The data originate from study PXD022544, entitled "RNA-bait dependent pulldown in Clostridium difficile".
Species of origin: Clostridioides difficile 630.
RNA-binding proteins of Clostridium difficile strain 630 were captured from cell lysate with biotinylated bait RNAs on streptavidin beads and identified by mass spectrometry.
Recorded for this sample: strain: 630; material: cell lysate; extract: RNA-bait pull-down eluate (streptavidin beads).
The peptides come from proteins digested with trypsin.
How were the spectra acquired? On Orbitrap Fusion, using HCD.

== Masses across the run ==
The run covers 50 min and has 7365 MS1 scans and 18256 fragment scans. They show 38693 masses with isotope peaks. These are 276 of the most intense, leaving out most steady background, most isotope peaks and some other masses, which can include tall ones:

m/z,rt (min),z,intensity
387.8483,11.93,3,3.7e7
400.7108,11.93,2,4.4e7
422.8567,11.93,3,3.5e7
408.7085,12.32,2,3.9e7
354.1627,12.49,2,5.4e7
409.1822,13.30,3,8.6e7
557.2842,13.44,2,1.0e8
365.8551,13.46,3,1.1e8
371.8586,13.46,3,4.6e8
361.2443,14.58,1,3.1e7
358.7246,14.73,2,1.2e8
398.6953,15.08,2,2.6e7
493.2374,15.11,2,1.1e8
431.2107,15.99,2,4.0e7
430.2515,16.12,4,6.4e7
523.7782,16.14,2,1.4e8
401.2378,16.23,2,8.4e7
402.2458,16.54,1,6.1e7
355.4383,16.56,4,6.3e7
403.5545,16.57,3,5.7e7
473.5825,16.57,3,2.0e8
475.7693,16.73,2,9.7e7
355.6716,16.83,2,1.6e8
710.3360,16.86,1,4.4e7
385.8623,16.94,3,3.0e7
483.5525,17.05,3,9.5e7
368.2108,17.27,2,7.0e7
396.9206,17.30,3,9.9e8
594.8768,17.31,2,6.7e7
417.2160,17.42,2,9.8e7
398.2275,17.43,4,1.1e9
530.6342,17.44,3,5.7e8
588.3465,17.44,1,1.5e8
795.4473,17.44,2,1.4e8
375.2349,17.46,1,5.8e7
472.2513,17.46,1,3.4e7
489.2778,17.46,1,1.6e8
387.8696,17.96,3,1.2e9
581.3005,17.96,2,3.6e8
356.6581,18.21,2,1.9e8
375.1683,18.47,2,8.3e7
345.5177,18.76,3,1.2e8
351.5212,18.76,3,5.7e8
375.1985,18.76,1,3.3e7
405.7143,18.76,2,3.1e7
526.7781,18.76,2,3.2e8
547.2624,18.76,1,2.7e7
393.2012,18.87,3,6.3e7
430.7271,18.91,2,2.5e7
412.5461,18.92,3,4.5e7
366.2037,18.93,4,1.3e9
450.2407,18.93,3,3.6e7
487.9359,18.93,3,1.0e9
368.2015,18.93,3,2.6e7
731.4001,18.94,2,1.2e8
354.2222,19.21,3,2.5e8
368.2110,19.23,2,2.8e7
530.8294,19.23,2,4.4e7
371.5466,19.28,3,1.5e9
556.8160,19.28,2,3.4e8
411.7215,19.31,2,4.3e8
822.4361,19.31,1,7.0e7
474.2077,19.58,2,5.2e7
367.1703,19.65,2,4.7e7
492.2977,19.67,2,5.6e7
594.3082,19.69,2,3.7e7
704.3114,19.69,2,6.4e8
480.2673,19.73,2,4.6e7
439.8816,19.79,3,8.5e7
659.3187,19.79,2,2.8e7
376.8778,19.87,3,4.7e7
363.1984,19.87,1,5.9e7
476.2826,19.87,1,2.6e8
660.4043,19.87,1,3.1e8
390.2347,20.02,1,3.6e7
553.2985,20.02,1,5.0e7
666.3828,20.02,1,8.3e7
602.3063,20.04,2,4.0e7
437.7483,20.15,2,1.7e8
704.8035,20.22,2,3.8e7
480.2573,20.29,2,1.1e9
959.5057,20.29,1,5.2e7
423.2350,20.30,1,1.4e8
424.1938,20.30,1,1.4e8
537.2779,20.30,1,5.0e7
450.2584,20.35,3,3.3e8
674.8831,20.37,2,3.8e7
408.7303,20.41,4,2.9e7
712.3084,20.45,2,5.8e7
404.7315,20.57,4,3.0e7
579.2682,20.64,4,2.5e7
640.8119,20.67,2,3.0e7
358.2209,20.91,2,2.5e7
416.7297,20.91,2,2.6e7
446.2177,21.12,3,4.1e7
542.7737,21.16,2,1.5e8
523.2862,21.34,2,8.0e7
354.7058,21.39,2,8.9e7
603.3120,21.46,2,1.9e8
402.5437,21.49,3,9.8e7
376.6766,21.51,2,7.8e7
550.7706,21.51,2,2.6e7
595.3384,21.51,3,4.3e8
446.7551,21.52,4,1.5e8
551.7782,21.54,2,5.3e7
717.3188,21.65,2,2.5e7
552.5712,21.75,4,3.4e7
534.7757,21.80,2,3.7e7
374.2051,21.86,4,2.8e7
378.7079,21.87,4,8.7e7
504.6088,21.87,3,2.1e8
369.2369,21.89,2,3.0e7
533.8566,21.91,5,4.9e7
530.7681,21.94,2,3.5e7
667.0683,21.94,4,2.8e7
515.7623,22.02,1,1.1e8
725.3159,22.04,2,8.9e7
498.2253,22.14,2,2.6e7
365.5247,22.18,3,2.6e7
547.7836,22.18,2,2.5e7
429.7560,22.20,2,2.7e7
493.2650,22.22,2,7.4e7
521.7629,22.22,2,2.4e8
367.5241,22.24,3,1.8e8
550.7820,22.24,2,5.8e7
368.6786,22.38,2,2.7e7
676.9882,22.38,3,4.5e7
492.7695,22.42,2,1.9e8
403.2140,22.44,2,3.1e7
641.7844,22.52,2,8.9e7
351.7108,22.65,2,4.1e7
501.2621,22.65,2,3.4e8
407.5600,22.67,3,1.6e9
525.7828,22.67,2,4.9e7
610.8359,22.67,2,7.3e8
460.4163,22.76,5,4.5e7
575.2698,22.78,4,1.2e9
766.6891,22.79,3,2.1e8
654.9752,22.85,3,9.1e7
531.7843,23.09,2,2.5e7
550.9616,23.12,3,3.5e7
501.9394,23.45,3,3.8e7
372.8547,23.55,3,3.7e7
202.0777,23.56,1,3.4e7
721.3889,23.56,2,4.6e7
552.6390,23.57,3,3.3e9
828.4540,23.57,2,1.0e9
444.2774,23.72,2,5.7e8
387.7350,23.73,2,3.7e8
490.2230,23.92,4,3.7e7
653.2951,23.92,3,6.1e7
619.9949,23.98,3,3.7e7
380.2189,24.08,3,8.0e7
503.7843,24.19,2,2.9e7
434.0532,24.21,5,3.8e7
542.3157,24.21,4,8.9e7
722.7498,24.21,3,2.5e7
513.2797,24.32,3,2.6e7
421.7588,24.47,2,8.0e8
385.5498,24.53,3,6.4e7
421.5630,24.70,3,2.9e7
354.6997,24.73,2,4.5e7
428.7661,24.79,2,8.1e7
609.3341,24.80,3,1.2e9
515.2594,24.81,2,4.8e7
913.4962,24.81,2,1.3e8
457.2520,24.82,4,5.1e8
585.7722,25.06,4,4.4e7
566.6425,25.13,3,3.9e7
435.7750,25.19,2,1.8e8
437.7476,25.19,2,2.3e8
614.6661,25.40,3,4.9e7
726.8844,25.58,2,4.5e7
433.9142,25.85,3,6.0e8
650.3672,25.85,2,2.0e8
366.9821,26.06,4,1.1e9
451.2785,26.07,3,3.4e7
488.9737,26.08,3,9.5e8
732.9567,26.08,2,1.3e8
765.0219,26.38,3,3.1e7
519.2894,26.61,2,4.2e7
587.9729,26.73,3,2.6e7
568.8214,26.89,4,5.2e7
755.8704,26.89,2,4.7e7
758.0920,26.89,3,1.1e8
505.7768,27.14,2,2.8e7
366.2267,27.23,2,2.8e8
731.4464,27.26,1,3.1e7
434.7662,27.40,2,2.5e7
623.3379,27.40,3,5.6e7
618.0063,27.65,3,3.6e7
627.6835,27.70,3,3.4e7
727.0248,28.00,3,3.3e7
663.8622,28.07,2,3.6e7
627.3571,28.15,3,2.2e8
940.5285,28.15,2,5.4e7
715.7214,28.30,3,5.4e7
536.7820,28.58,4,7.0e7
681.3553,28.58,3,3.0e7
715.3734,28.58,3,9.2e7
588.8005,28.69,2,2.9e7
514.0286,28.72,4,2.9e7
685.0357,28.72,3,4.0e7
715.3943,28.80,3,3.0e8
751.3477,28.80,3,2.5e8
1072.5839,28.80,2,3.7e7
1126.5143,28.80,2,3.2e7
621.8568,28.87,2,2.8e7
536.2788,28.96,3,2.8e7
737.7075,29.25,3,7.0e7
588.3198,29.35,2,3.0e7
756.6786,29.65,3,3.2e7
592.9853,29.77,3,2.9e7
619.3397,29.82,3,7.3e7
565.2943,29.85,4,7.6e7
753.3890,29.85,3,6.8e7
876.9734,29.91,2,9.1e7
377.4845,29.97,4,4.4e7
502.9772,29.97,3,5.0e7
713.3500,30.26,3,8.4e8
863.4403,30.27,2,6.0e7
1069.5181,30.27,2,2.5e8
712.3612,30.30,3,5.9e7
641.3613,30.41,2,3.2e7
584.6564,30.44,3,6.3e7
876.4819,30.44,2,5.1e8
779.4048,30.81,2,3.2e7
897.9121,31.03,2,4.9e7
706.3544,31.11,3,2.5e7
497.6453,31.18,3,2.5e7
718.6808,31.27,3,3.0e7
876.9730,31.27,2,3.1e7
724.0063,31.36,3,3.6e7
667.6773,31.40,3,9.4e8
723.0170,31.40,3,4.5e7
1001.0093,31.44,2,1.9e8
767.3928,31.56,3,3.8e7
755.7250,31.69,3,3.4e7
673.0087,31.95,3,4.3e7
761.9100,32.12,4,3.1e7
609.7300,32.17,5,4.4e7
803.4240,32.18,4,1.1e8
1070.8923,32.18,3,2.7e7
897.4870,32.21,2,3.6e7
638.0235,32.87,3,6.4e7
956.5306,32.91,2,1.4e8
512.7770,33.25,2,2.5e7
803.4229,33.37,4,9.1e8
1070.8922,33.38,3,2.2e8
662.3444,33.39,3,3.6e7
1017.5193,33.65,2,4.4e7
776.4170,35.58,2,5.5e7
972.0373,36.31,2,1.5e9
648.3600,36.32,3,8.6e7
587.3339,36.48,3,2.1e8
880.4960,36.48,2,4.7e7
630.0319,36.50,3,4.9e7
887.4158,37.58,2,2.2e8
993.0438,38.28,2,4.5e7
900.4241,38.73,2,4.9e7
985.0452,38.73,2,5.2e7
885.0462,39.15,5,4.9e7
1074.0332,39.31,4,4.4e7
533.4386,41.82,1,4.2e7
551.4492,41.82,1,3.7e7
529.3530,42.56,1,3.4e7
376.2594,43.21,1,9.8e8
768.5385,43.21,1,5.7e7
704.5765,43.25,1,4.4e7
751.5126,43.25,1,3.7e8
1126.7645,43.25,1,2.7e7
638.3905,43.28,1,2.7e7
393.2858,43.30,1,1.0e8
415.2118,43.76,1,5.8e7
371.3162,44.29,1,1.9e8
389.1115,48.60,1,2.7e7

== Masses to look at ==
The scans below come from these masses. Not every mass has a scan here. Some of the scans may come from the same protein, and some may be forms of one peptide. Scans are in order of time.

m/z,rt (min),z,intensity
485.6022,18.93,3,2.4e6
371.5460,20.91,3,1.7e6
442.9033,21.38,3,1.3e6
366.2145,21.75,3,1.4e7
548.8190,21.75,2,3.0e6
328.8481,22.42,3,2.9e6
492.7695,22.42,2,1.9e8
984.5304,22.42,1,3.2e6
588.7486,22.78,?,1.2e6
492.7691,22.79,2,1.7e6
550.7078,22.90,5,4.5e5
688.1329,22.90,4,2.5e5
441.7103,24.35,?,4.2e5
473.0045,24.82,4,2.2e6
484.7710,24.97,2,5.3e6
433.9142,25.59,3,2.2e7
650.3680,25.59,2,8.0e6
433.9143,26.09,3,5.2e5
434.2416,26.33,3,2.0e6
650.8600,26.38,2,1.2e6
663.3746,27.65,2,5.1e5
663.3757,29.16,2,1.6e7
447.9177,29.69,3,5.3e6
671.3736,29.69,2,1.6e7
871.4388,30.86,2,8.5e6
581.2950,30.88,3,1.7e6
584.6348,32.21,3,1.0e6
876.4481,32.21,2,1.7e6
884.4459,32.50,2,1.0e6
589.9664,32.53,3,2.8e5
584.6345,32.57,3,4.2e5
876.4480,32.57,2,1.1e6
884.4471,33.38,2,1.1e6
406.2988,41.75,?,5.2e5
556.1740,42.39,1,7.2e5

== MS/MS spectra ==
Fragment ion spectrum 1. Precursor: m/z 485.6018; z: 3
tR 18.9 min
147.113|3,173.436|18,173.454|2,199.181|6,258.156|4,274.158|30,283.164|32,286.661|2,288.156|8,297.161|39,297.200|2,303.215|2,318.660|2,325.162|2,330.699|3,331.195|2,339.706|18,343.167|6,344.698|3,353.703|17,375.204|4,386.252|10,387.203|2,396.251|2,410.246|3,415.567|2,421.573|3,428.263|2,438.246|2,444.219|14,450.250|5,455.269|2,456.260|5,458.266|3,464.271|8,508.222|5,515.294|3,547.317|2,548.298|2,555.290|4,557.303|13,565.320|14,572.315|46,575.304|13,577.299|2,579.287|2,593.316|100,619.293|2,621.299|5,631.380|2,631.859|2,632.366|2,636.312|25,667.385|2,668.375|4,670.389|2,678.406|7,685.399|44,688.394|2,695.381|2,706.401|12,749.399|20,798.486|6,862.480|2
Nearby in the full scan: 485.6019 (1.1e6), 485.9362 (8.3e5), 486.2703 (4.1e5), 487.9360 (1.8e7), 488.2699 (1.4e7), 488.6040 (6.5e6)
Candidate: EGRIHILGEM(+15.99)RK
Reliability: firm
Protein: Polyribonucleotide nucleotidyltransferase (pnp, Q18BI4)
Marked peaks: y1 at 147.11; y2 at 303.22; y3 at 450.25; y4 at 579.29; y5 at 636.31; y5++ at 318.66; y6 at 749.40; y6++ at 375.20; y7 at 862.48; b4 at 456.26; b5 at 593.32; b5++ at 297.16; b6 at 706.40; b6++ at 353.70; b7++ at 410.25; y3-CH4SO at 386.25; y4-CH4SO at 515.29; y5-CH4SO at 572.32; y5-NH3 at 619.29; y5-CH4SO++ at 286.66; y6-CH4SO at 685.40; y7-CH4SO at 798.49; y9-NH3++ at 548.30; b3-H2O at 325.16; b4-H2O at 438.25; b5-H2O at 575.30; b5-H2O++ at 288.16; b6-H2O at 688.39; b6-H2O++ at 344.70; a4 at 428.26; a5 at 565.32; a6 at 678.41; parent-CH4SO+++ at 464.27

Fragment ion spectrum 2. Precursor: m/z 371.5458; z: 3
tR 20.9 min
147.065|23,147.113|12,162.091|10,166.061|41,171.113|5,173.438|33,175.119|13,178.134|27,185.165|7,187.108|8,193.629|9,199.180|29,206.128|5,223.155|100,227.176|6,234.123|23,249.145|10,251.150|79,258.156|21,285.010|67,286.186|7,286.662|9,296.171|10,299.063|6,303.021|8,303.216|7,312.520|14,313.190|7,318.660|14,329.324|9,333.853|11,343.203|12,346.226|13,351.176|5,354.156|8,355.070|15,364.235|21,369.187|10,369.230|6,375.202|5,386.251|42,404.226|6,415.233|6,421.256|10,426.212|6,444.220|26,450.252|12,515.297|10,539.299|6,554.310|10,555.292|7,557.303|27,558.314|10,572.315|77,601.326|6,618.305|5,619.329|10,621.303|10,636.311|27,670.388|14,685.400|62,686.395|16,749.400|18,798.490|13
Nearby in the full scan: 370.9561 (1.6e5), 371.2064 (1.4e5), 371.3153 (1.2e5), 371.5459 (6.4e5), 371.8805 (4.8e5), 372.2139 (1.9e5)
Against scan 1, the neutral mass is about 342.17 Da lighter. Recurring here: that scan's y1, y2, y3, y5, y5++, y6 and y6++. Shifted by that mass: that scan's b5 to 251.15 (b2 here), b6 to 364.24 (b3 here).
Candidate: IHILGEM(+15.99)RK
Reliability: firm
Protein: Polyribonucleotide nucleotidyltransferase (pnp, Q18BI4)
Marked peaks: y1 at 147.11; y2 at 303.22; y3 at 450.25; y5 at 636.31; y5++ at 318.66; y6 at 749.40; y6++ at 375.20; y8+++ at 333.85; b2 at 251.15; b3 at 364.24; y2-NH3 at 286.19; y3-CH4SO at 386.25; y4-CH4SO at 515.30; y5-CH4SO at 572.32; y5-H2O at 618.31; y5-CH4SO++ at 286.66; y6-CH4SO at 685.40; y6-CH4SO++ at 343.20; b3-H2O at 346.23; a2 at 223.16; HILG internal at 421.26

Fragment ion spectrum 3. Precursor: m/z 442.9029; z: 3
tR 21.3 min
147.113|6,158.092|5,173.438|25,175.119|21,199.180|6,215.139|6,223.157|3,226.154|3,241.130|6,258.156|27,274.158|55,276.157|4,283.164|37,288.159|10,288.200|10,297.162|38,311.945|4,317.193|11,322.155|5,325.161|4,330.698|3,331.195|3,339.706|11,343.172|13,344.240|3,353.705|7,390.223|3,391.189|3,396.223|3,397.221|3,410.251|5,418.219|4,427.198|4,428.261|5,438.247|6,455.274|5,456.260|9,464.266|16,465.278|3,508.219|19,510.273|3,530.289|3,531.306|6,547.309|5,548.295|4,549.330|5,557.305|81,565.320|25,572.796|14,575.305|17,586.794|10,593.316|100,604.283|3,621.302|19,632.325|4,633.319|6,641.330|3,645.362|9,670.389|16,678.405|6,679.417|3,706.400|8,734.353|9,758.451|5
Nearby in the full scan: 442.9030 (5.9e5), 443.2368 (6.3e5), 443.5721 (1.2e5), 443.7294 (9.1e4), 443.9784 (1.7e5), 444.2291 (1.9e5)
Compared with scan 1, the neutral mass is about 128.10 Da lighter. Recurring here: scan 1's b4, b5, b5++, b6 and b6++. Shifted by that mass: that scan's y2 to 175.12 (y1 here), y3 to 322.16 (y2 here), y5 to 508.22 (y4 here), y6 to 621.30 (y5 here).
Candidate: EGRIHILGEM(+15.99)R
Reliability: firm
Protein: Polyribonucleotide nucleotidyltransferase (pnp, Q18BI4)
Marked peaks: y1 at 175.12; y2 at 322.16; y4 at 508.22; y5 at 621.30; b3 at 343.17; b4 at 456.26; b5 at 593.32; b5++ at 297.16; b6 at 706.40; b6++ at 353.71; y1-NH3 at 158.09; y2-CH4SO at 258.16; y5-CH4SO at 557.31; y6-CH4SO at 670.39; b3-H2O at 325.16; b4-H2O at 438.25; b5-H2O at 575.31; b5-H2O++ at 288.16; a4 at 428.26; a5 at 565.32; a6 at 678.41

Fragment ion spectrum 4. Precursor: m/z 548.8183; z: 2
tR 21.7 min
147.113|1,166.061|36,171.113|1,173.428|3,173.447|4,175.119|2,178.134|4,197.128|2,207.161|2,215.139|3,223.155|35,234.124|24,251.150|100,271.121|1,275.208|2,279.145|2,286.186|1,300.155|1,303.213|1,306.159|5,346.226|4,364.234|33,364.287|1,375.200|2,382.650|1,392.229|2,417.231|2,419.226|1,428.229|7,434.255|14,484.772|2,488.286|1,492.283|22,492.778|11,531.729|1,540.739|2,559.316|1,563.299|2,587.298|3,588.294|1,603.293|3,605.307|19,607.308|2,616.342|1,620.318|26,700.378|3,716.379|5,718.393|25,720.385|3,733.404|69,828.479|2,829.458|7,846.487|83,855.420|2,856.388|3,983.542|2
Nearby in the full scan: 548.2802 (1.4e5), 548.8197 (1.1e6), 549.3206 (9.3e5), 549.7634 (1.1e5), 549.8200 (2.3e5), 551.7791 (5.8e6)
Against scan 2, this peptide measures about 15.99 Da lighter. Shared peaks include scan 2's b2, b3, y1 and y2. Moved by the same mass: scan 2's y3 to 434.26, y5 to 620.32, y6 to 733.40.
Candidate: IHILGEMRK
Reliability: firm
Protein: Polyribonucleotide nucleotidyltransferase (pnp, Q18BI4)
Marked peaks: y1 at 147.11; y2 at 303.21; y3 at 434.26; y4 at 563.30; y5 at 620.32; y6 at 733.40; y7 at 846.49; y8 at 983.54; b2 at 251.15; b3 at 364.23; y2-NH3 at 286.19; y3-NH3 at 417.23; y5-NH3 at 603.29; y6-NH3 at 716.38; y7-H2O at 828.48; y7-NH3 at 829.46; b3-H2O at 346.23; a2 at 223.16; LG internal at 171.11; LGE internal at 300.16

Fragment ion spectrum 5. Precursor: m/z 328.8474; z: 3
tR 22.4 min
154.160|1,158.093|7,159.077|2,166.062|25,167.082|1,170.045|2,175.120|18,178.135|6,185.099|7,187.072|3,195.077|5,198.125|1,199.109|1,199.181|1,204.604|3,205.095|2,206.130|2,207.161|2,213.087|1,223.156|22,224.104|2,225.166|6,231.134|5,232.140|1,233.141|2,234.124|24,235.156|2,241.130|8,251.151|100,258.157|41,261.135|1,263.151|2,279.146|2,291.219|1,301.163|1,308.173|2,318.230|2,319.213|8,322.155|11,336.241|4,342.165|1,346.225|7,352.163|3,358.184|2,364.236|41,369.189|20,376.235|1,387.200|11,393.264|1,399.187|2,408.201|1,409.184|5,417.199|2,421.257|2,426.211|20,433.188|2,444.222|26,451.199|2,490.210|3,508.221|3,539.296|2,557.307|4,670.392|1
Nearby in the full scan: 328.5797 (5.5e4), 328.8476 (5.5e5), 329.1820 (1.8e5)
Compared with scan 2, this peptide measures about 128.10 Da lighter. The peaks in common include scan 2's b2 and b3. Moved by the same mass: scan 2's y2 to 175.12 (y1 here), y3 to 322.16 (y2 here), y5 to 508.22 (y4 here).
Candidate: IHILGEM(+15.99)R
Reliability: firm
Protein: Polyribonucleotide nucleotidyltransferase (pnp, Q18BI4)
Marked peaks: y1 at 175.12; y2 at 322.16; y3 at 451.20; y4 at 508.22; b2 at 251.15; b3 at 364.24; y1-NH3 at 158.09; y2-CH4SO at 258.16; y3-CH4SO at 387.20; y3-H2O at 433.19; y4-CH4SO at 444.22; y4-H2O at 490.21; y5-CH4SO at 557.31; y6-CH4SO at 670.39; b2-H2O at 233.14; b3-H2O at 346.23; a2 at 223.16; a3 at 336.24; GE-CO internal at 159.08; GE internal at 187.07; HILG internal at 421.26

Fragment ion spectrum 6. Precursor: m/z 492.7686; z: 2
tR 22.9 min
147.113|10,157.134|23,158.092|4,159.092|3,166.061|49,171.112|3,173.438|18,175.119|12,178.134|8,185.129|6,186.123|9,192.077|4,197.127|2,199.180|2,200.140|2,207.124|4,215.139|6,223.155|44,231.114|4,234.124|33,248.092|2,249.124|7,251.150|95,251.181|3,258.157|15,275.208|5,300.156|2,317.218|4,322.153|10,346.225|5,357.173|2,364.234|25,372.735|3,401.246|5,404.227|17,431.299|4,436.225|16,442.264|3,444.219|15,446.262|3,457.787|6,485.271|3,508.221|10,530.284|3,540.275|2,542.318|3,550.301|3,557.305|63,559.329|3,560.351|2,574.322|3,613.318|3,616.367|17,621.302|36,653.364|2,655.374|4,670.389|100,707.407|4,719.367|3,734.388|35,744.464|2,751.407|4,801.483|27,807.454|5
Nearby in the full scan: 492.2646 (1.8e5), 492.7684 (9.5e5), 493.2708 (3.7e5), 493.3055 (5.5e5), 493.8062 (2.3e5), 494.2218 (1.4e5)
The same neutral mass as scan 5, at another charge and at about the same time. Shared peaks include that scan's b2, b3, y1, y2 and y4.
Candidate: IHILGEM(+15.99)R
Reliability: firm
Protein: Polyribonucleotide nucleotidyltransferase (pnp, Q18BI4)
Marked peaks: y1 at 175.12; y2 at 322.15; y4 at 508.22; y5 at 621.30; y6 at 734.39; y7++ at 436.23; b2 at 251.15; b3 at 364.23; y1-NH3 at 158.09; y2-CH4SO at 258.16; y4-CH4SO at 444.22; y5-CH4SO at 557.31; y6-CH4SO at 670.39; y7-CH4SO++ at 404.23; b3-H2O at 346.23; a2 at 223.16; LGE internal at 300.16

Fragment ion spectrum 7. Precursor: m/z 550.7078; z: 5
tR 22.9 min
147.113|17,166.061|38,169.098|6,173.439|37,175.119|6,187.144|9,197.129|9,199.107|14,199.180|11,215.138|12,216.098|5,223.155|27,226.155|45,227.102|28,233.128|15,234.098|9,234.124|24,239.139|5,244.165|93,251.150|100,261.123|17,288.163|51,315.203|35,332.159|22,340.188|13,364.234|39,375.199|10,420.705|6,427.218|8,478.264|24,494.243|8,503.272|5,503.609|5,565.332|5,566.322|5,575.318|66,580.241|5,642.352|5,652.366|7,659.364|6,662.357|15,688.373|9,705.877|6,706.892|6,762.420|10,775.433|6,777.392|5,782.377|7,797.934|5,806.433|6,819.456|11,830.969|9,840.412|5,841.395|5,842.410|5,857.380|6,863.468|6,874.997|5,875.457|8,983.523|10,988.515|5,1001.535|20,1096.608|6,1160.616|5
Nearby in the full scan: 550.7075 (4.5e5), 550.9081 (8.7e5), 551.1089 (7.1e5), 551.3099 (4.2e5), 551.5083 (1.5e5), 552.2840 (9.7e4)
Against scan 2, the neutral mass is about 1636.89 Da heavier. The peaks in common include that scan's b2, b3 and y1.
Candidate: IHILGEM(+15.99)RKTISQPKPELSPYAPK
Reliability: good
Protein: Polyribonucleotide nucleotidyltransferase (pnp, Q18BI4)
Marked peaks: y1 at 147.11; y2 at 244.17; y3 at 315.20; y4 at 478.26; y5 at 575.32; y5++ at 288.16; y6 at 662.36; y7 at 775.43; y9 at 1001.54; b2 at 251.15; b3 at 364.23; b13++ at 762.42; b15++ at 875.00; y2-H2O at 226.16; y9-H2O at 983.52; y15-H2O++ at 819.46; a2 at 223.16; AP internal at 169.10; TI-CO internal at 187.14; TI-H2O internal at 197.13; PE-CO internal at 199.11; TI internal at 215.14; SQ internal at 216.10; PE internal at 227.10; PY-CO internal at 233.13; PY internal at 261.12; PYA internal at 332.16; PEL internal at 340.19; PELS internal at 427.22; PKPEL internal at 565.33; PKPELS internal at 652.37

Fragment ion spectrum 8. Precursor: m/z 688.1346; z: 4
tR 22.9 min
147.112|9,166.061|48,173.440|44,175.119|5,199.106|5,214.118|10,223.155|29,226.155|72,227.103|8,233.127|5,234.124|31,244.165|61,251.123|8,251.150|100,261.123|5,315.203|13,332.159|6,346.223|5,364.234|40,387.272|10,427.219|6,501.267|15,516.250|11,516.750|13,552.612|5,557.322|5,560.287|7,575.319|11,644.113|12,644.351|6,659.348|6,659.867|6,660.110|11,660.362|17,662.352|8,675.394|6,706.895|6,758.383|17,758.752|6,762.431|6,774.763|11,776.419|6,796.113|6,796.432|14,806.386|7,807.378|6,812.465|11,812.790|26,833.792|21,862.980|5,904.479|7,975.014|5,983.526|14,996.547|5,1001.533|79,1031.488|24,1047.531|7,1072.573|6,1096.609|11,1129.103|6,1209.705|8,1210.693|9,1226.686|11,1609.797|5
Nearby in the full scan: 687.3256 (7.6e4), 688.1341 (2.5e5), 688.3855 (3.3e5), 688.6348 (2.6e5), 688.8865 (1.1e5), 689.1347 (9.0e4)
The same neutral mass as scan 7, at another charge and at about the same time. Shared peaks include that scan's b3, b13++, y1, y2, y3, y5, y6 and y9.
Candidate: IHILGEM(+15.99)RKTISQPKPELSPYAPK
Reliability: good
Protein: Polyribonucleotide nucleotidyltransferase (pnp, Q18BI4)
Marked peaks: y1 at 147.11; y2 at 244.17; y3 at 315.20; y5 at 575.32; y6 at 662.35; y8 at 904.48; y9 at 1001.53; y9++ at 501.27; y11 at 1226.69; y22+++ at 833.79; b2 at 251.15; b3 at 364.23; b13++ at 762.43; y2-H2O at 226.16; y9-H2O at 983.53; b3-H2O at 346.22; a2 at 223.16; PE-CO internal at 199.11; PE internal at 227.10; PY-CO internal at 233.13; PY internal at 261.12; PYA internal at 332.16; PELS internal at 427.22

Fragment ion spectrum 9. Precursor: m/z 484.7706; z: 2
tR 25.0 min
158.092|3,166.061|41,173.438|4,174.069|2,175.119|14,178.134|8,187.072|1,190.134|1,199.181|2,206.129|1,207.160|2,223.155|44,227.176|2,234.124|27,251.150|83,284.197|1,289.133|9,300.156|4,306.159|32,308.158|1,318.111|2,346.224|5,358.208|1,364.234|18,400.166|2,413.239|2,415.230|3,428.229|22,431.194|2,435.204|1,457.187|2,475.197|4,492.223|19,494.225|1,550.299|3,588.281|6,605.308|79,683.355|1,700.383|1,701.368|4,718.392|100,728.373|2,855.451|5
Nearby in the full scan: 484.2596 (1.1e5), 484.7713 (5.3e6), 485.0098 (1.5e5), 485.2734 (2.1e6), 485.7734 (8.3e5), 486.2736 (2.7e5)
Against scan 5, the neutral mass is about 15.99 Da lighter. Recurring here: scan 5's b2, b3 and y1. Shifted by that mass: scan 5's y2 to 306.16, y3 to 435.20, y4 to 492.22.
Candidate: IHILGEMR
Reliability: firm
Protein: Polyribonucleotide nucleotidyltransferase (pnp, Q18BI4)
Marked peaks: y1 at 175.12; y2 at 306.16; y3 at 435.20; y4 at 492.22; y5 at 605.31; y6 at 718.39; y7 at 855.45; y7++ at 428.23; b2 at 251.15; b3 at 364.23; y1-NH3 at 158.09; y2-NH3 at 289.13; y4-NH3 at 475.20; y5-NH3 at 588.28; y6-H2O at 700.38; y6-NH3 at 701.37; b3-H2O at 346.22; a2 at 223.16; GE internal at 187.07; IL-CO internal at 199.18; IL internal at 227.18; ILG internal at 284.20; LGE internal at 300.16; GEM internal at 318.11; ILGE internal at 413.24; LGEM internal at 431.19

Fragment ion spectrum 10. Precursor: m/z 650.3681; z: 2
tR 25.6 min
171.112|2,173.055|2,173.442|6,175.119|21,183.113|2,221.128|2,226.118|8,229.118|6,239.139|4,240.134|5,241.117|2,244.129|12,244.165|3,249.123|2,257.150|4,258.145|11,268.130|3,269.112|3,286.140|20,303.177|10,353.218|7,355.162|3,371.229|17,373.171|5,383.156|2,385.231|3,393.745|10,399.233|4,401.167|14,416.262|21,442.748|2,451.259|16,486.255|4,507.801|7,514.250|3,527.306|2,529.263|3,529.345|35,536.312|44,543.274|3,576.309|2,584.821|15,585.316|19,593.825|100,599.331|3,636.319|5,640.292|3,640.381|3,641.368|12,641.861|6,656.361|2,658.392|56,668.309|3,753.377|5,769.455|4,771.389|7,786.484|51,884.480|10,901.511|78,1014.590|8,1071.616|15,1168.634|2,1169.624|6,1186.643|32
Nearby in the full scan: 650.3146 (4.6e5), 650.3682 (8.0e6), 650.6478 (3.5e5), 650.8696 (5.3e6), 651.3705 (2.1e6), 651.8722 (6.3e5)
Candidate: IDGIDKEILQR
Reliability: firm
Protein: Polyribonucleotide nucleotidyltransferase (pnp, Q18BI4)
Marked peaks: y1 at 175.12; y2 at 303.18; y3 at 416.26; y4 at 529.35; y5 at 658.39; y6 at 786.48; y6++ at 393.75; y7 at 901.51; y7++ at 451.26; y8 at 1014.59; y8++ at 507.80; y9 at 1071.62; y9++ at 536.31; y10 at 1186.64; y10++ at 593.83; b2 at 229.12; b3 at 286.14; b5 at 514.25; b7 at 771.39; b8 at 884.48; y3-NH3 at 399.23; y5-H2O at 640.38; y6-NH3 at 769.46; y6-NH3++ at 385.23; y9-H2O++ at 527.31; y10-H2O at 1168.63; y10-NH3 at 1169.62; y10-H2O++ at 584.82; y10-NH3++ at 585.32; b3-H2O at 268.13; b7-H2O at 753.38; a3 at 258.15; a5 at 486.26; parent-H2O++ at 641.37; GI internal at 171.11; DG internal at 173.06; DK internal at 244.13; KEI-H2O internal at 353.22; DKE-H2O internal at 355.16; KEI internal at 371.23; DKE internal at 373.17; DGID internal at 401.17

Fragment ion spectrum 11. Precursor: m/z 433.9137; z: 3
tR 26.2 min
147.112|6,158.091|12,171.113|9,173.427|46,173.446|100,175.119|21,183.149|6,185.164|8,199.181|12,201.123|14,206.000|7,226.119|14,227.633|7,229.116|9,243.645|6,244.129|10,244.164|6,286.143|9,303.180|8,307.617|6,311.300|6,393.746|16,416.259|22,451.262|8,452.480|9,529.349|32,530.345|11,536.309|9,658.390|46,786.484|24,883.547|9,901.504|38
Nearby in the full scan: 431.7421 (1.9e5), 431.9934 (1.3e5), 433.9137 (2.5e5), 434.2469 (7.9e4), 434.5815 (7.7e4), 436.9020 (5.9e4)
Same neutral mass as scan 10, in a different charge state. The peaks in common include that scan's y3, y4, y5, y6, y6++, y7, y7++ and y9++.
Candidate: IDGIDKEILQR
Reliability: firm
Protein: Polyribonucleotide nucleotidyltransferase (pnp, Q18BI4)
Marked peaks: y1 at 175.12; y2 at 303.18; y3 at 416.26; y4 at 529.35; y5 at 658.39; y6 at 786.48; y6++ at 393.75; y7 at 901.50; y7++ at 451.26; y9++ at 536.31; b2 at 229.12; b3 at 286.14; y1-NH3 at 158.09; a2 at 201.12; GI internal at 171.11; DK internal at 244.13

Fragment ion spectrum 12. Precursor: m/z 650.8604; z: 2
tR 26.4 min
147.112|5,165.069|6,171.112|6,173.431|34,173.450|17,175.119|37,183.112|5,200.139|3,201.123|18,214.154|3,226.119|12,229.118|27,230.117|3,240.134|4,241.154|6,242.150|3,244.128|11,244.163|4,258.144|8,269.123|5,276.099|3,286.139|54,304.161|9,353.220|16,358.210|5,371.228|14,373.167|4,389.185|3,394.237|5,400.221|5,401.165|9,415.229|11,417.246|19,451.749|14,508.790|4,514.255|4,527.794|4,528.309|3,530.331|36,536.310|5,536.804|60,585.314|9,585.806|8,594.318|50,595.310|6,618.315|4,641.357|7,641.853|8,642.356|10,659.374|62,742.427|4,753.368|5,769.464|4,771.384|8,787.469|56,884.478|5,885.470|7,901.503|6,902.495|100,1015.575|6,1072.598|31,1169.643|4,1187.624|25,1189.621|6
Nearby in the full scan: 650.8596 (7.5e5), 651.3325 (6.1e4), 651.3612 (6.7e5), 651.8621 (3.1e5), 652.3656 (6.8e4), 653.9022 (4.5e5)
Against scan 10, this peptide measures about 0.98 Da heavier. Recurring here: scan 10's b2, b3, b5, b7, b8 and y1. Moved by the same mass: that scan's y2 to 304.16, y3 to 417.25, y4 to 530.33, y5 to 659.37, y6 to 787.47.
Candidate: IDGIDKEILQ(+0.98)R
Reliability: firm
Protein: Polyribonucleotide nucleotidyltransferase (pnp, Q18BI4)
Marked peaks: y1 at 175.12; y2 at 304.16; y3 at 417.25; y4 at 530.33; y5 at 659.37; y6 at 787.47; y6++ at 394.24; y7 at 902.50; y7++ at 451.75; y8 at 1015.58; y9 at 1072.60; y9++ at 536.80; y10 at 1187.62; y10++ at 594.32; b2 at 229.12; b3 at 286.14; b5 at 514.26; b6 at 642.36; b7 at 771.38; b8 at 884.48; y3-NH3 at 400.22; y5-H2O at 641.36; y6-H2O at 769.46; y7-NH3 at 885.47; y9-H2O++ at 527.79; y10-H2O++ at 585.31; y10-NH3++ at 585.81; b7-H2O at 753.37; a2 at 201.12; a3 at 258.14; parent-H2O++ at 641.85; GI internal at 171.11; DK internal at 244.13; KEI-H2O internal at 353.22; KEI internal at 371.23; DGID internal at 401.17

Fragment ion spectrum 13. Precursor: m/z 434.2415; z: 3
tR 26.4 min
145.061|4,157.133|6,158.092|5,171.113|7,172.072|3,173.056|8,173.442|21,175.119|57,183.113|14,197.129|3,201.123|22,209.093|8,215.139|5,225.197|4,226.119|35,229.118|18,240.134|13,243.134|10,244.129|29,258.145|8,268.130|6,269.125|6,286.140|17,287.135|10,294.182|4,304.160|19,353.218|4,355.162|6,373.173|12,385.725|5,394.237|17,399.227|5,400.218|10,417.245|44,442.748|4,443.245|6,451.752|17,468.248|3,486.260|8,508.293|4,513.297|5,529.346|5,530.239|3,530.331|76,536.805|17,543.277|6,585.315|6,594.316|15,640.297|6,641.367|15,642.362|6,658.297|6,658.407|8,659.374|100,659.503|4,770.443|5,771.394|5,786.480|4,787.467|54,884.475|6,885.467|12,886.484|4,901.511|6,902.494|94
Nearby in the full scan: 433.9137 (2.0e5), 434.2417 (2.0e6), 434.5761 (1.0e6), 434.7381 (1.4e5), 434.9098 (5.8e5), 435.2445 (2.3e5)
The same neutral mass as scan 12, in a different charge state and at about the same time. Recurring here: scan 12's y4, y5, y6, y6++, y7, y7++, y9++ and y10++.
Candidate: IDGIDKEILQ(+0.98)R
Reliability: firm
Protein: Polyribonucleotide nucleotidyltransferase (pnp, Q18BI4)
Marked peaks: y1 at 175.12; y2 at 304.16; y3 at 417.25; y4 at 530.33; y5 at 659.37; y6 at 787.47; y6++ at 394.24; y7 at 902.49; y7++ at 451.75; y8++ at 508.29; y9++ at 536.81; y10++ at 594.32; b2 at 229.12; b3 at 286.14; b4 at 399.23; b7 at 771.39; b8 at 884.48; y1-NH3 at 158.09; y2-NH3 at 287.14; y3-NH3 at 400.22; y4-NH3 at 513.30; y5-H2O at 641.37; y6-NH3 at 770.44; y6-NH3++ at 385.73; y7-NH3 at 885.47; y7-NH3++ at 443.25; y10-H2O++ at 585.32; b3-H2O at 268.13; a2 at 201.12; a3 at 258.15; DG-CO internal at 145.06; GI internal at 171.11; DG internal at 173.06; EI-CO internal at 215.14; EI internal at 243.13; DK internal at 244.13; DKE-H2O internal at 355.16; DKE internal at 373.17

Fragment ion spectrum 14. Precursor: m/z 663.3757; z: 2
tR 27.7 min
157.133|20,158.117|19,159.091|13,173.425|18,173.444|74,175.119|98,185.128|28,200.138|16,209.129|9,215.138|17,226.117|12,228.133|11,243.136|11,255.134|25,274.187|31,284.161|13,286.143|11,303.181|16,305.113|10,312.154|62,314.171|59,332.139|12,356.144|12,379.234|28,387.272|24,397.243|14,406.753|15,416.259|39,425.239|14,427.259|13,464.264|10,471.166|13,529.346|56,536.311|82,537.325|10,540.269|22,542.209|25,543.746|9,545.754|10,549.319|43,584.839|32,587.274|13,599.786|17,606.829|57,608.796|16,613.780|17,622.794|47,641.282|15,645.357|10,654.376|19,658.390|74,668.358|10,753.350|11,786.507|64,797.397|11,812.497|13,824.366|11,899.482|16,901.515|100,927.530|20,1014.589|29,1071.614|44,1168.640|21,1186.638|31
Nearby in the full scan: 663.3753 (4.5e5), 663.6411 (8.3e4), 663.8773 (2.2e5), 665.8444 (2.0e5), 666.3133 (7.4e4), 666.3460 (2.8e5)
Relative to scan 10, this peptide measures about 26.02 Da heavier. The peaks in common include scan 10's y3, y4, y5, y7, y8, y9, y9++ and y10. Moved by the same mass: that scan's b2 to 255.13, b3 to 312.15, b5 to 540.27, b7 to 797.40.
Candidate: (+26.02)-IDGIDKEILQR
Reliability: good
Protein: Polyribonucleotide nucleotidyltransferase (pnp, Q18BI4)
Marked peaks: y1 at 175.12; y2 at 303.18; y3 at 416.26; y4 at 529.35; y5 at 658.39; y7 at 901.52; y8 at 1014.59; y9 at 1071.61; y9++ at 536.31; y10 at 1186.64; b2 at 255.13; b3 at 312.15; b4 at 425.24; b5 at 540.27; b6 at 668.36; b7 at 797.40; y10-H2O at 1168.64; a3 at 284.16; a4 at 397.24; parent-H2O++ at 654.38; EI-CO internal at 215.14; EI internal at 243.14

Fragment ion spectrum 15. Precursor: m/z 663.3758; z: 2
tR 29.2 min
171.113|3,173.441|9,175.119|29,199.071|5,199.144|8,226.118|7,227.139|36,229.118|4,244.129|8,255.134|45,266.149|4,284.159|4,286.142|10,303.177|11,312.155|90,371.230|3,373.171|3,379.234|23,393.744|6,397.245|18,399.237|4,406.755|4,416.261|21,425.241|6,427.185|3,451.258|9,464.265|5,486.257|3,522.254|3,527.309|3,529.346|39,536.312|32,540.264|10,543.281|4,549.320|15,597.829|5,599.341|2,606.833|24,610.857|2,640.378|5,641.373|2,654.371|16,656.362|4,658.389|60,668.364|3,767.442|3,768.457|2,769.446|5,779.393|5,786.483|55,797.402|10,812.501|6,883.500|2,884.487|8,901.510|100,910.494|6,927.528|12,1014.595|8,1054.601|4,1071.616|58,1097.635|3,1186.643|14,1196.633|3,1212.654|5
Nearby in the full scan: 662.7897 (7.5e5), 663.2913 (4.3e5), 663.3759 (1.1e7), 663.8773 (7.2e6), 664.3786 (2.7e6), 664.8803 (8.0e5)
Same precursor as scan 14. The peaks in common include scan 14's y3, y4, y5, y7, y8, y9, y9++ and y10.
Candidate: (+26.02)-IDGIDKEILQR
Reliability: fair
Protein: Polyribonucleotide nucleotidyltransferase (pnp, Q18BI4), if the peptide is right
Marked peaks: y1 at 175.12; y2 at 303.18; y3 at 416.26; y4 at 529.35; y5 at 658.39; y6 at 786.48; y6++ at 393.74; y7 at 901.51; y7++ at 451.26; y8 at 1014.60; y9 at 1071.62; y9++ at 536.31; y10 at 1186.64; b2 at 255.13; b3 at 312.16; b4 at 425.24; b5 at 540.26; b6 at 668.36; b7 at 797.40; b8 at 910.49; y3-NH3 at 399.24; y5-H2O at 640.38; y7-H2O at 883.50; y7-NH3 at 884.49; y9-H2O++ at 527.31; b5-H2O at 522.25; b7-H2O at 779.39; a2 at 227.14; a3 at 284.16; a4 at 397.25; parent-H2O++ at 654.37; GI internal at 171.11; ID internal at 229.12; DK internal at 244.13; DGI internal at 286.14; KEI internal at 371.23; DKE internal at 373.17; IDKE internal at 486.26

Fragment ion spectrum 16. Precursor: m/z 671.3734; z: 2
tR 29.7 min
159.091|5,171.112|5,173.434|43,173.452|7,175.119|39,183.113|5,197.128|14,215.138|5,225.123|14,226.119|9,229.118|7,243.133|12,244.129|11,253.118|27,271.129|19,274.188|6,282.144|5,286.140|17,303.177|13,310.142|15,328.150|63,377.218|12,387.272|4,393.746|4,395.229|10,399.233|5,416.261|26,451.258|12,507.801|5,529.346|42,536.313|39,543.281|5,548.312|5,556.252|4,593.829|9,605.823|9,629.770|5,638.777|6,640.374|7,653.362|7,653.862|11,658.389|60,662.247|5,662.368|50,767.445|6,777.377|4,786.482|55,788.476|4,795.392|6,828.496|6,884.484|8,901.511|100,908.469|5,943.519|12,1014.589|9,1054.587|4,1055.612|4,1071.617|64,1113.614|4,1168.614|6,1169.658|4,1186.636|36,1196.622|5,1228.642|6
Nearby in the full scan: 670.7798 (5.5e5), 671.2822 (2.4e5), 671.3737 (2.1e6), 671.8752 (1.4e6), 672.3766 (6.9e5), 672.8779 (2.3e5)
Against scan 10, the neutral mass is about 42.01 Da heavier. Shared peaks include that scan's y7, y7++, y8, y8++, y9, y9++, y10 and y10++. Moved by the same mass: that scan's b2 to 271.13, b3 to 328.15.
Candidate: (+42.01)-IDGIDKEILQR
Reliability: good
Protein: Polyribonucleotide nucleotidyltransferase (pnp, Q18BI4)
Marked peaks: y1 at 175.12; y2 at 303.18; y3 at 416.26; y4 at 529.35; y5 at 658.39; y6 at 786.48; y6++ at 393.75; y7 at 901.51; y7++ at 451.26; y8 at 1014.59; y8++ at 507.80; y9 at 1071.62; y9++ at 536.31; y10 at 1186.64; y10++ at 593.83; b2 at 271.13; b3 at 328.15; y3-NH3 at 399.23; y5-H2O at 640.37; y7-NH3 at 884.48; y9-NH3 at 1054.59; b2-H2O at 253.12; b3-H2O at 310.14; b7-H2O at 795.39; b8-H2O at 908.47; a2 at 243.13; parent-H2O++ at 662.37; GI internal at 171.11; ID internal at 229.12; DK internal at 244.13; DGI internal at 286.14

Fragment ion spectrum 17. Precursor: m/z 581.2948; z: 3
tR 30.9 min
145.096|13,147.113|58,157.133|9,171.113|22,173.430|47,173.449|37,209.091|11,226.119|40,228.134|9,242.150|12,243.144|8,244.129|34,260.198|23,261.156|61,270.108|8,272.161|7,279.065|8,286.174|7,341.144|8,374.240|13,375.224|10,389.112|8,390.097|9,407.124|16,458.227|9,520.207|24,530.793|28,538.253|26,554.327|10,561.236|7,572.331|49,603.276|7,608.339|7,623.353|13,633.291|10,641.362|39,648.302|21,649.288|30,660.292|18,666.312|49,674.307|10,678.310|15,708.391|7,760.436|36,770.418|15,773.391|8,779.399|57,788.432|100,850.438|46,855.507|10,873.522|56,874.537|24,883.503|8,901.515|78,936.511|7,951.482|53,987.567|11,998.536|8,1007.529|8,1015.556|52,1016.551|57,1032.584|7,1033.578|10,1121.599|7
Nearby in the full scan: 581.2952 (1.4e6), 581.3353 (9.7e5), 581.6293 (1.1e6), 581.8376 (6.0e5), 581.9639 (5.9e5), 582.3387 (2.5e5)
Candidate: VAGTEYGITAIQM(+31.99)DIK
Reliability: good
Protein: Polyribonucleotide nucleotidyltransferase (pnp, Q18BI4)
Marked peaks: y1 at 147.11; y2 at 260.20; y3 at 375.22; y4 at 538.25; y5 at 666.31; y6 at 779.40; y7 at 850.44; y8 at 951.48; y10 at 1121.60; b2 at 171.11; b3 at 228.13; b5 at 458.23; b7 at 678.31; y5-H2O at 648.30; y5-NH3 at 649.29; b6-H2O at 603.28; b7-H2O at 660.29; b8-H2O at 773.39; GIT internal at 272.16; ITA internal at 286.17; QM(+31.99)D internal at 407.12; IQM(+31.99)D internal at 520.21

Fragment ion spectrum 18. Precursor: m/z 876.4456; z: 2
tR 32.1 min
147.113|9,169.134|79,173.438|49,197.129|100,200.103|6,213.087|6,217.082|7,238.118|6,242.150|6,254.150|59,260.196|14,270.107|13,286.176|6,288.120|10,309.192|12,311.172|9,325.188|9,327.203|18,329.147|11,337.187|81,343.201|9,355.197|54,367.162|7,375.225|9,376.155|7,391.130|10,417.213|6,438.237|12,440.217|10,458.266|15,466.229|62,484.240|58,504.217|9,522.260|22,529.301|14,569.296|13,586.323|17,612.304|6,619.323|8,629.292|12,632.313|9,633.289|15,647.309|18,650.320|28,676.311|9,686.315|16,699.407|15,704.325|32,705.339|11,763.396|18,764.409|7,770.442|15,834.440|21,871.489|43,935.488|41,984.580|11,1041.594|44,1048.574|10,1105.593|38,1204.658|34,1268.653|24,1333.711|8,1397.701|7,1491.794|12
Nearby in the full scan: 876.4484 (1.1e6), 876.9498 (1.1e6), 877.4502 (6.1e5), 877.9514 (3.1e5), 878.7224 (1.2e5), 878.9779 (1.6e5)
Against scan 17, this peptide measures about 10.01 Da heavier. The peaks in common include that scan's y1, y2 and y3.
Candidate: (+26.02)-VAGTEYGITAIQM(+15.99)DIK
Reliability: good
Protein: Polyribonucleotide nucleotidyltransferase (pnp, Q18BI4)
Marked peaks: y1 at 147.11; y2 at 260.20; y3 at 375.23; y4 at 522.26; y5 at 650.32; y6 at 763.40; y7 at 834.44; y8 at 935.49; y9 at 1048.57; y10 at 1105.59; y11 at 1268.65; y12 at 1397.70; b2 at 197.13; b3 at 254.15; b4 at 355.20; b5 at 484.24; b6 at 647.31; b7 at 704.33; y5-CH4SO at 586.32; y5-H2O at 632.31; y5-NH3 at 633.29; y6-CH4SO at 699.41; y7-CH4SO at 770.44; y8-CH4SO at 871.49; y9-CH4SO at 984.58; y10-CH4SO at 1041.59; y11-CH4SO at 1204.66; b4-H2O at 337.19; b5-H2O at 466.23; b6-H2O at 629.29; b7-H2O at 686.32; a2 at 169.13; a4 at 327.20; IQ internal at 242.15; GTE-H2O internal at 270.11; ITA internal at 286.18; GTE internal at 288.12; GITA internal at 343.20; M(+15.99)DI internal at 376.16; QM(+15.99)D internal at 391.13

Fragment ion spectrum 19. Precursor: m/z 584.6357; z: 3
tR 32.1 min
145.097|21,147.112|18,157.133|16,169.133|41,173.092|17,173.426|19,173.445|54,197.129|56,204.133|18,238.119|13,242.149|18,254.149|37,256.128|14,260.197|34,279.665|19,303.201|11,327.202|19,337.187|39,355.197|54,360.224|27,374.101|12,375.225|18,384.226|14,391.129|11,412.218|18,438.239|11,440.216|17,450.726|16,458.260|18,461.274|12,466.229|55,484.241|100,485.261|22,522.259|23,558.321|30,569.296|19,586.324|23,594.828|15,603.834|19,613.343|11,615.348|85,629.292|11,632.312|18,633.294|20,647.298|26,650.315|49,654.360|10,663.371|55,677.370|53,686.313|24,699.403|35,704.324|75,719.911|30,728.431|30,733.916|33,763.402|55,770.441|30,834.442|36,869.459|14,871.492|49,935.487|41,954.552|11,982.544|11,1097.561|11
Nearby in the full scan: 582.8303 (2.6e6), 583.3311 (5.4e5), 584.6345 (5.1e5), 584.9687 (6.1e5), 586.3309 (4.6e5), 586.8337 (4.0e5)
Same neutral mass as scan 18, in a different charge state and at about the same time. Shared peaks include that scan's y1, y2, y3, y4, y5, y6, y7 and y8.
Candidate: (+26.02)-VAGTEYGITAIQM(+15.99)DIK
Reliability: good
Protein: Polyribonucleotide nucleotidyltransferase (pnp, Q18BI4)
Marked peaks: y1 at 147.11; y2 at 260.20; y3 at 375.23; y4 at 522.26; y5 at 650.32; y6 at 763.40; y7 at 834.44; y8 at 935.49; b2 at 197.13; b3 at 254.15; b4 at 355.20; b5 at 484.24; b6 at 647.30; b7 at 704.32; y4-CH4SO at 458.26; y5-CH4SO at 586.32; y5-H2O at 632.31; y5-NH3 at 633.29; y6-CH4SO at 699.40; y7-CH4SO at 770.44; y8-CH4SO at 871.49; b4-H2O at 337.19; b5-H2O at 466.23; b6-H2O at 629.29; b7-H2O at 686.31; a2 at 169.13; a4 at 327.20; TA-CO internal at 145.10; TA internal at 173.09; IQ internal at 242.15; QM(+15.99)D internal at 391.13

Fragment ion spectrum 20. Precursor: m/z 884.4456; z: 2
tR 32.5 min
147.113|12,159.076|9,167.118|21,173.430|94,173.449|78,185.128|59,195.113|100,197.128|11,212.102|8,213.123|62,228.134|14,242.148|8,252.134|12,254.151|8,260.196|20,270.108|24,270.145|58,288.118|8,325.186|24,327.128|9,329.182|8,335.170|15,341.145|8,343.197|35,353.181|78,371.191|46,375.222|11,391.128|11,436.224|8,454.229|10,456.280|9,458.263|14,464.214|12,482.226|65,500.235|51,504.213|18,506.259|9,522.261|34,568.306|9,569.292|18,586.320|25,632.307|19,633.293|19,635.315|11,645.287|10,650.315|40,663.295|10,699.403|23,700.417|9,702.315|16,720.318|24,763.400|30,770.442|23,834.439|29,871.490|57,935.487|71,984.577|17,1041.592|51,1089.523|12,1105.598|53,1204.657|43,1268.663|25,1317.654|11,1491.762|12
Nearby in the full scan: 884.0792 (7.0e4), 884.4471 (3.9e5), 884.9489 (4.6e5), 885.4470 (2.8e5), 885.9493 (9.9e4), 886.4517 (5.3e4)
Against scan 19, this peptide measures about 15.99 Da heavier. The peaks in common include that scan's y1, y2, y3, y4, y5, y6, y7 and y8. Shifted by that mass: that scan's b2 to 213.12, b3 to 270.15, b4 to 371.19, b5 to 500.24, b6 to 663.30.
Candidate: (+42.01)-VAGTEYGITAIQM(+15.99)DIK
Reliability: good
Protein: Polyribonucleotide nucleotidyltransferase (pnp, Q18BI4)
Marked peaks: y1 at 147.11; y2 at 260.20; y3 at 375.22; y4 at 522.26; y5 at 650.32; y6 at 763.40; y7 at 834.44; y8 at 935.49; y10 at 1105.60; y11 at 1268.66; b2 at 213.12; b3 at 270.15; b4 at 371.19; b5 at 500.24; b6 at 663.30; b7 at 720.32; y4-CH4SO at 458.26; y5-CH4SO at 586.32; y5-H2O at 632.31; y5-NH3 at 633.29; y6-CH4SO at 699.40; y7-CH4SO at 770.44; y8-CH4SO at 871.49; y9-CH4SO at 984.58; y10-CH4SO at 1041.59; y11-CH4SO at 1204.66; y14-CH4SO at 1491.76; b2-H2O at 195.11; b3-H2O at 252.13; b4-H2O at 353.18; b5-H2O at 482.23; b6-H2O at 645.29; b7-H2O at 702.32; a2 at 185.13; a3 at 242.15; a4 at 343.20; GT internal at 159.08; GTE-H2O internal at 270.11; GTE internal at 288.12; QM(+15.99)D internal at 391.13; IQM(+15.99)D internal at 504.21

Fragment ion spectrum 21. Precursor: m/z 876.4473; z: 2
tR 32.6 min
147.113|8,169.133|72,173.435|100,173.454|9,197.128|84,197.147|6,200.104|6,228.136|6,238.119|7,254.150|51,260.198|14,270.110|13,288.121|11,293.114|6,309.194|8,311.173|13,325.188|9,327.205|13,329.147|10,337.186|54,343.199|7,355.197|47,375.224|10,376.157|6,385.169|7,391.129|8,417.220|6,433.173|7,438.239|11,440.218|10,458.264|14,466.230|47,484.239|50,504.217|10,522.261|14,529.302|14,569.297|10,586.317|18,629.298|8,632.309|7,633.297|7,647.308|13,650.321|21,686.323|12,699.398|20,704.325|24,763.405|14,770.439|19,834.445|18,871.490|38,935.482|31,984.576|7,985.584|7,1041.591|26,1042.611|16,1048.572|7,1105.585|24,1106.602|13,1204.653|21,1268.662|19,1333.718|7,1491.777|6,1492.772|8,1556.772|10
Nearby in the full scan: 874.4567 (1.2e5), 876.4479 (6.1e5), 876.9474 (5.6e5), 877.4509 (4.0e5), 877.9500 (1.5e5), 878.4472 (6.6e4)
The same precursor as scan 18. The peaks in common include that scan's y4, y5, y6, y7, y8, y9, y10 and y11.
Candidate: (+26.02)-VAGTEYGITAIQM(+15.99)DIK
Reliability: good
Protein: Polyribonucleotide nucleotidyltransferase (pnp, Q18BI4)
Marked peaks: y1 at 147.11; y2 at 260.20; y3 at 375.22; y4 at 522.26; y5 at 650.32; y6 at 763.41; y7 at 834.45; y8 at 935.48; y9 at 1048.57; y10 at 1105.59; y11 at 1268.66; b2 at 197.13; b3 at 254.15; b4 at 355.20; b5 at 484.24; b6 at 647.31; b7 at 704.33; y4-CH4SO at 458.26; y5-CH4SO at 586.32; y5-H2O at 632.31; y5-NH3 at 633.30; y7-CH4SO at 770.44; y8-CH4SO at 871.49; y9-CH4SO at 984.58; y10-CH4SO at 1041.59; y11-CH4SO at 1204.65; y14-CH4SO at 1491.78; b4-H2O at 337.19; b5-H2O at 466.23; b6-H2O at 629.30; b7-H2O at 686.32; a2 at 169.13; a4 at 327.21; GTE-H2O internal at 270.11; GTE internal at 288.12; EY internal at 293.11; GITA internal at 343.20; M(+15.99)DI internal at 376.16; QM(+15.99)D internal at 391.13; IQM(+15.99)D internal at 504.22; y9-CH4SO isotope at 985.58; y14-CH4SO isotope at 1492.77

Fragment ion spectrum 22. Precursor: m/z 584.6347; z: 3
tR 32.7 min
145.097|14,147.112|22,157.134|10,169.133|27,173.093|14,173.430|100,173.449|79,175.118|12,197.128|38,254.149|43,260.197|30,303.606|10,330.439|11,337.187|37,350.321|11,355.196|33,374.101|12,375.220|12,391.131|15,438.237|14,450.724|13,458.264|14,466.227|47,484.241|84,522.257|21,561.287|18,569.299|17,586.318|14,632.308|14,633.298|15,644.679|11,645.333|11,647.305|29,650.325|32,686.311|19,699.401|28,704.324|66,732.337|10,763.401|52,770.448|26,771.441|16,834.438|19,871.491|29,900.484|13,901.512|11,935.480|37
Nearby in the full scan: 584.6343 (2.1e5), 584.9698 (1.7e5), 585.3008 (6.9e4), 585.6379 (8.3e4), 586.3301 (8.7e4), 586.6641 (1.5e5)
Same neutral mass as scan 21, in a different charge state and at about the same time. Shared peaks include scan 21's b7, y1, y2, y3, y4, y6, y7 and y8.
Candidate: (+26.02)-VAGTEYGITAIQM(+15.99)DIK
Reliability: good
Protein: Polyribonucleotide nucleotidyltransferase (pnp, Q18BI4)
Marked peaks: y1 at 147.11; y2 at 260.20; y3 at 375.22; y4 at 522.26; y6 at 763.40; y7 at 834.44; y8 at 935.48; b2 at 197.13; b3 at 254.15; b4 at 355.20; b5 at 484.24; b6 at 647.31; b7 at 704.32; y4-CH4SO at 458.26; y5-CH4SO at 586.32; y5-H2O at 632.31; y6-CH4SO at 699.40; y8-CH4SO at 871.49; b4-H2O at 337.19; b5-H2O at 466.23; b7-H2O at 686.31; a2 at 169.13; TA-CO internal at 145.10; TA internal at 173.09

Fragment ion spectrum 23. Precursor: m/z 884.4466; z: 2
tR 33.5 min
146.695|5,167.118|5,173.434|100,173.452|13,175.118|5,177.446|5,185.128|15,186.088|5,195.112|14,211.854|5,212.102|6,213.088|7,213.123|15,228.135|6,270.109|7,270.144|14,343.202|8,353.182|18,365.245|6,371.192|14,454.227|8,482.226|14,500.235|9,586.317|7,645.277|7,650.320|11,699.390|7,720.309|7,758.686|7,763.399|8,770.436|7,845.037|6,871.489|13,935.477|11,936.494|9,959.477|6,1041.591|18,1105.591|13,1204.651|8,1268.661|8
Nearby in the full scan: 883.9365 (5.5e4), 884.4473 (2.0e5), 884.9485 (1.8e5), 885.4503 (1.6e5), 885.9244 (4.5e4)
Same precursor as scan 20. The peaks in common include scan 20's b3, b4, b5, y5, y6, y8, y10 and y11.
Candidate: (+42.01)-VAGTEYGITAIQM(+15.99)DIK
Reliability: good
Protein: Polyribonucleotide nucleotidyltransferase (pnp, Q18BI4)
Marked peaks: y5 at 650.32; y6 at 763.40; y8 at 935.48; y10 at 1105.59; y11 at 1268.66; b2 at 213.12; b3 at 270.14; b4 at 371.19; b5 at 500.24; y5-CH4SO at 586.32; y7-CH4SO at 770.44; y8-CH4SO at 871.49; y10-CH4SO at 1041.59; y11-CH4SO at 1204.65; b2-H2O at 195.11; b4-H2O at 353.18; b5-H2O at 482.23; a2 at 185.13

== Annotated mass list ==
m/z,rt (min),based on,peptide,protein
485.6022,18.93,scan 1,EGRIHILGEM(+15.99)RK,pnp
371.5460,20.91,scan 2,IHILGEM(+15.99)RK,pnp
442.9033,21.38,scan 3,EGRIHILGEM(+15.99)R,pnp
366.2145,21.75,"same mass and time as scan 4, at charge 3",IHILGEMRK,pnp
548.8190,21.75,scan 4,IHILGEMRK,pnp
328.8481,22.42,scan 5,IHILGEM(+15.99)R,pnp
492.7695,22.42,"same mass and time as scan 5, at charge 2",IHILGEM(+15.99)R,pnp
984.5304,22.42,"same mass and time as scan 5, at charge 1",IHILGEM(+15.99)R,pnp
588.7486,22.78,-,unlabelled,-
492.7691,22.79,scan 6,IHILGEM(+15.99)R,pnp
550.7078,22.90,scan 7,IHILGEM(+15.99)RKTISQPKPELSPYAPK,pnp
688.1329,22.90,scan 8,IHILGEM(+15.99)RKTISQPKPELSPYAPK,pnp
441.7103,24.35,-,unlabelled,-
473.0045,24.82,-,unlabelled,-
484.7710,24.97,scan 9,IHILGEMR,pnp
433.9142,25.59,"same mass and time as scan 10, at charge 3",IDGIDKEILQR,pnp
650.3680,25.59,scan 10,IDGIDKEILQR,pnp
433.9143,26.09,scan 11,IDGIDKEILQR,pnp
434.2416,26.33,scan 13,IDGIDKEILQ(+0.98)R,pnp
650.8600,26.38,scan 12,IDGIDKEILQ(+0.98)R,pnp
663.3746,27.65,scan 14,(+26.02)-IDGIDKEILQR,pnp
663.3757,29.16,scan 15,(+26.02)-IDGIDKEILQR (uncertain),"pnp, if the peptide is right"
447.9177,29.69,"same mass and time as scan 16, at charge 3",(+42.01)-IDGIDKEILQR,pnp
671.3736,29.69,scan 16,(+42.01)-IDGIDKEILQR,pnp
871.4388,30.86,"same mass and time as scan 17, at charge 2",VAGTEYGITAIQM(+31.99)DIK,pnp
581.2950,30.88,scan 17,VAGTEYGITAIQM(+31.99)DIK,pnp
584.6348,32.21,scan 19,(+26.02)-VAGTEYGITAIQM(+15.99)DIK,pnp
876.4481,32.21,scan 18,(+26.02)-VAGTEYGITAIQM(+15.99)DIK,pnp
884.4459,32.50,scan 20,(+42.01)-VAGTEYGITAIQM(+15.99)DIK,pnp
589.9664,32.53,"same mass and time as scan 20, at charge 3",(+42.01)-VAGTEYGITAIQM(+15.99)DIK,pnp
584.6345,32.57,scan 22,(+26.02)-VAGTEYGITAIQM(+15.99)DIK,pnp
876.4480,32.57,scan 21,(+26.02)-VAGTEYGITAIQM(+15.99)DIK,pnp
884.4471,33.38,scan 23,(+42.01)-VAGTEYGITAIQM(+15.99)DIK,pnp
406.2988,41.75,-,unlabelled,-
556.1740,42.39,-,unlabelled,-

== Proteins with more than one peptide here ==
- Scans 1, 2, 3, 4, 5, 6, 7, 8, 9, 10, 11, 12, 13, 14, 16, 17, 18, 19, 20, 21, 22 and 23: 7 peptides of Polyribonucleotide nucleotidyltransferase (pnp, Q18BI4). These scans cover residues 497-523 and 530-556 of its 703 residues. Scan 15 may belong here too.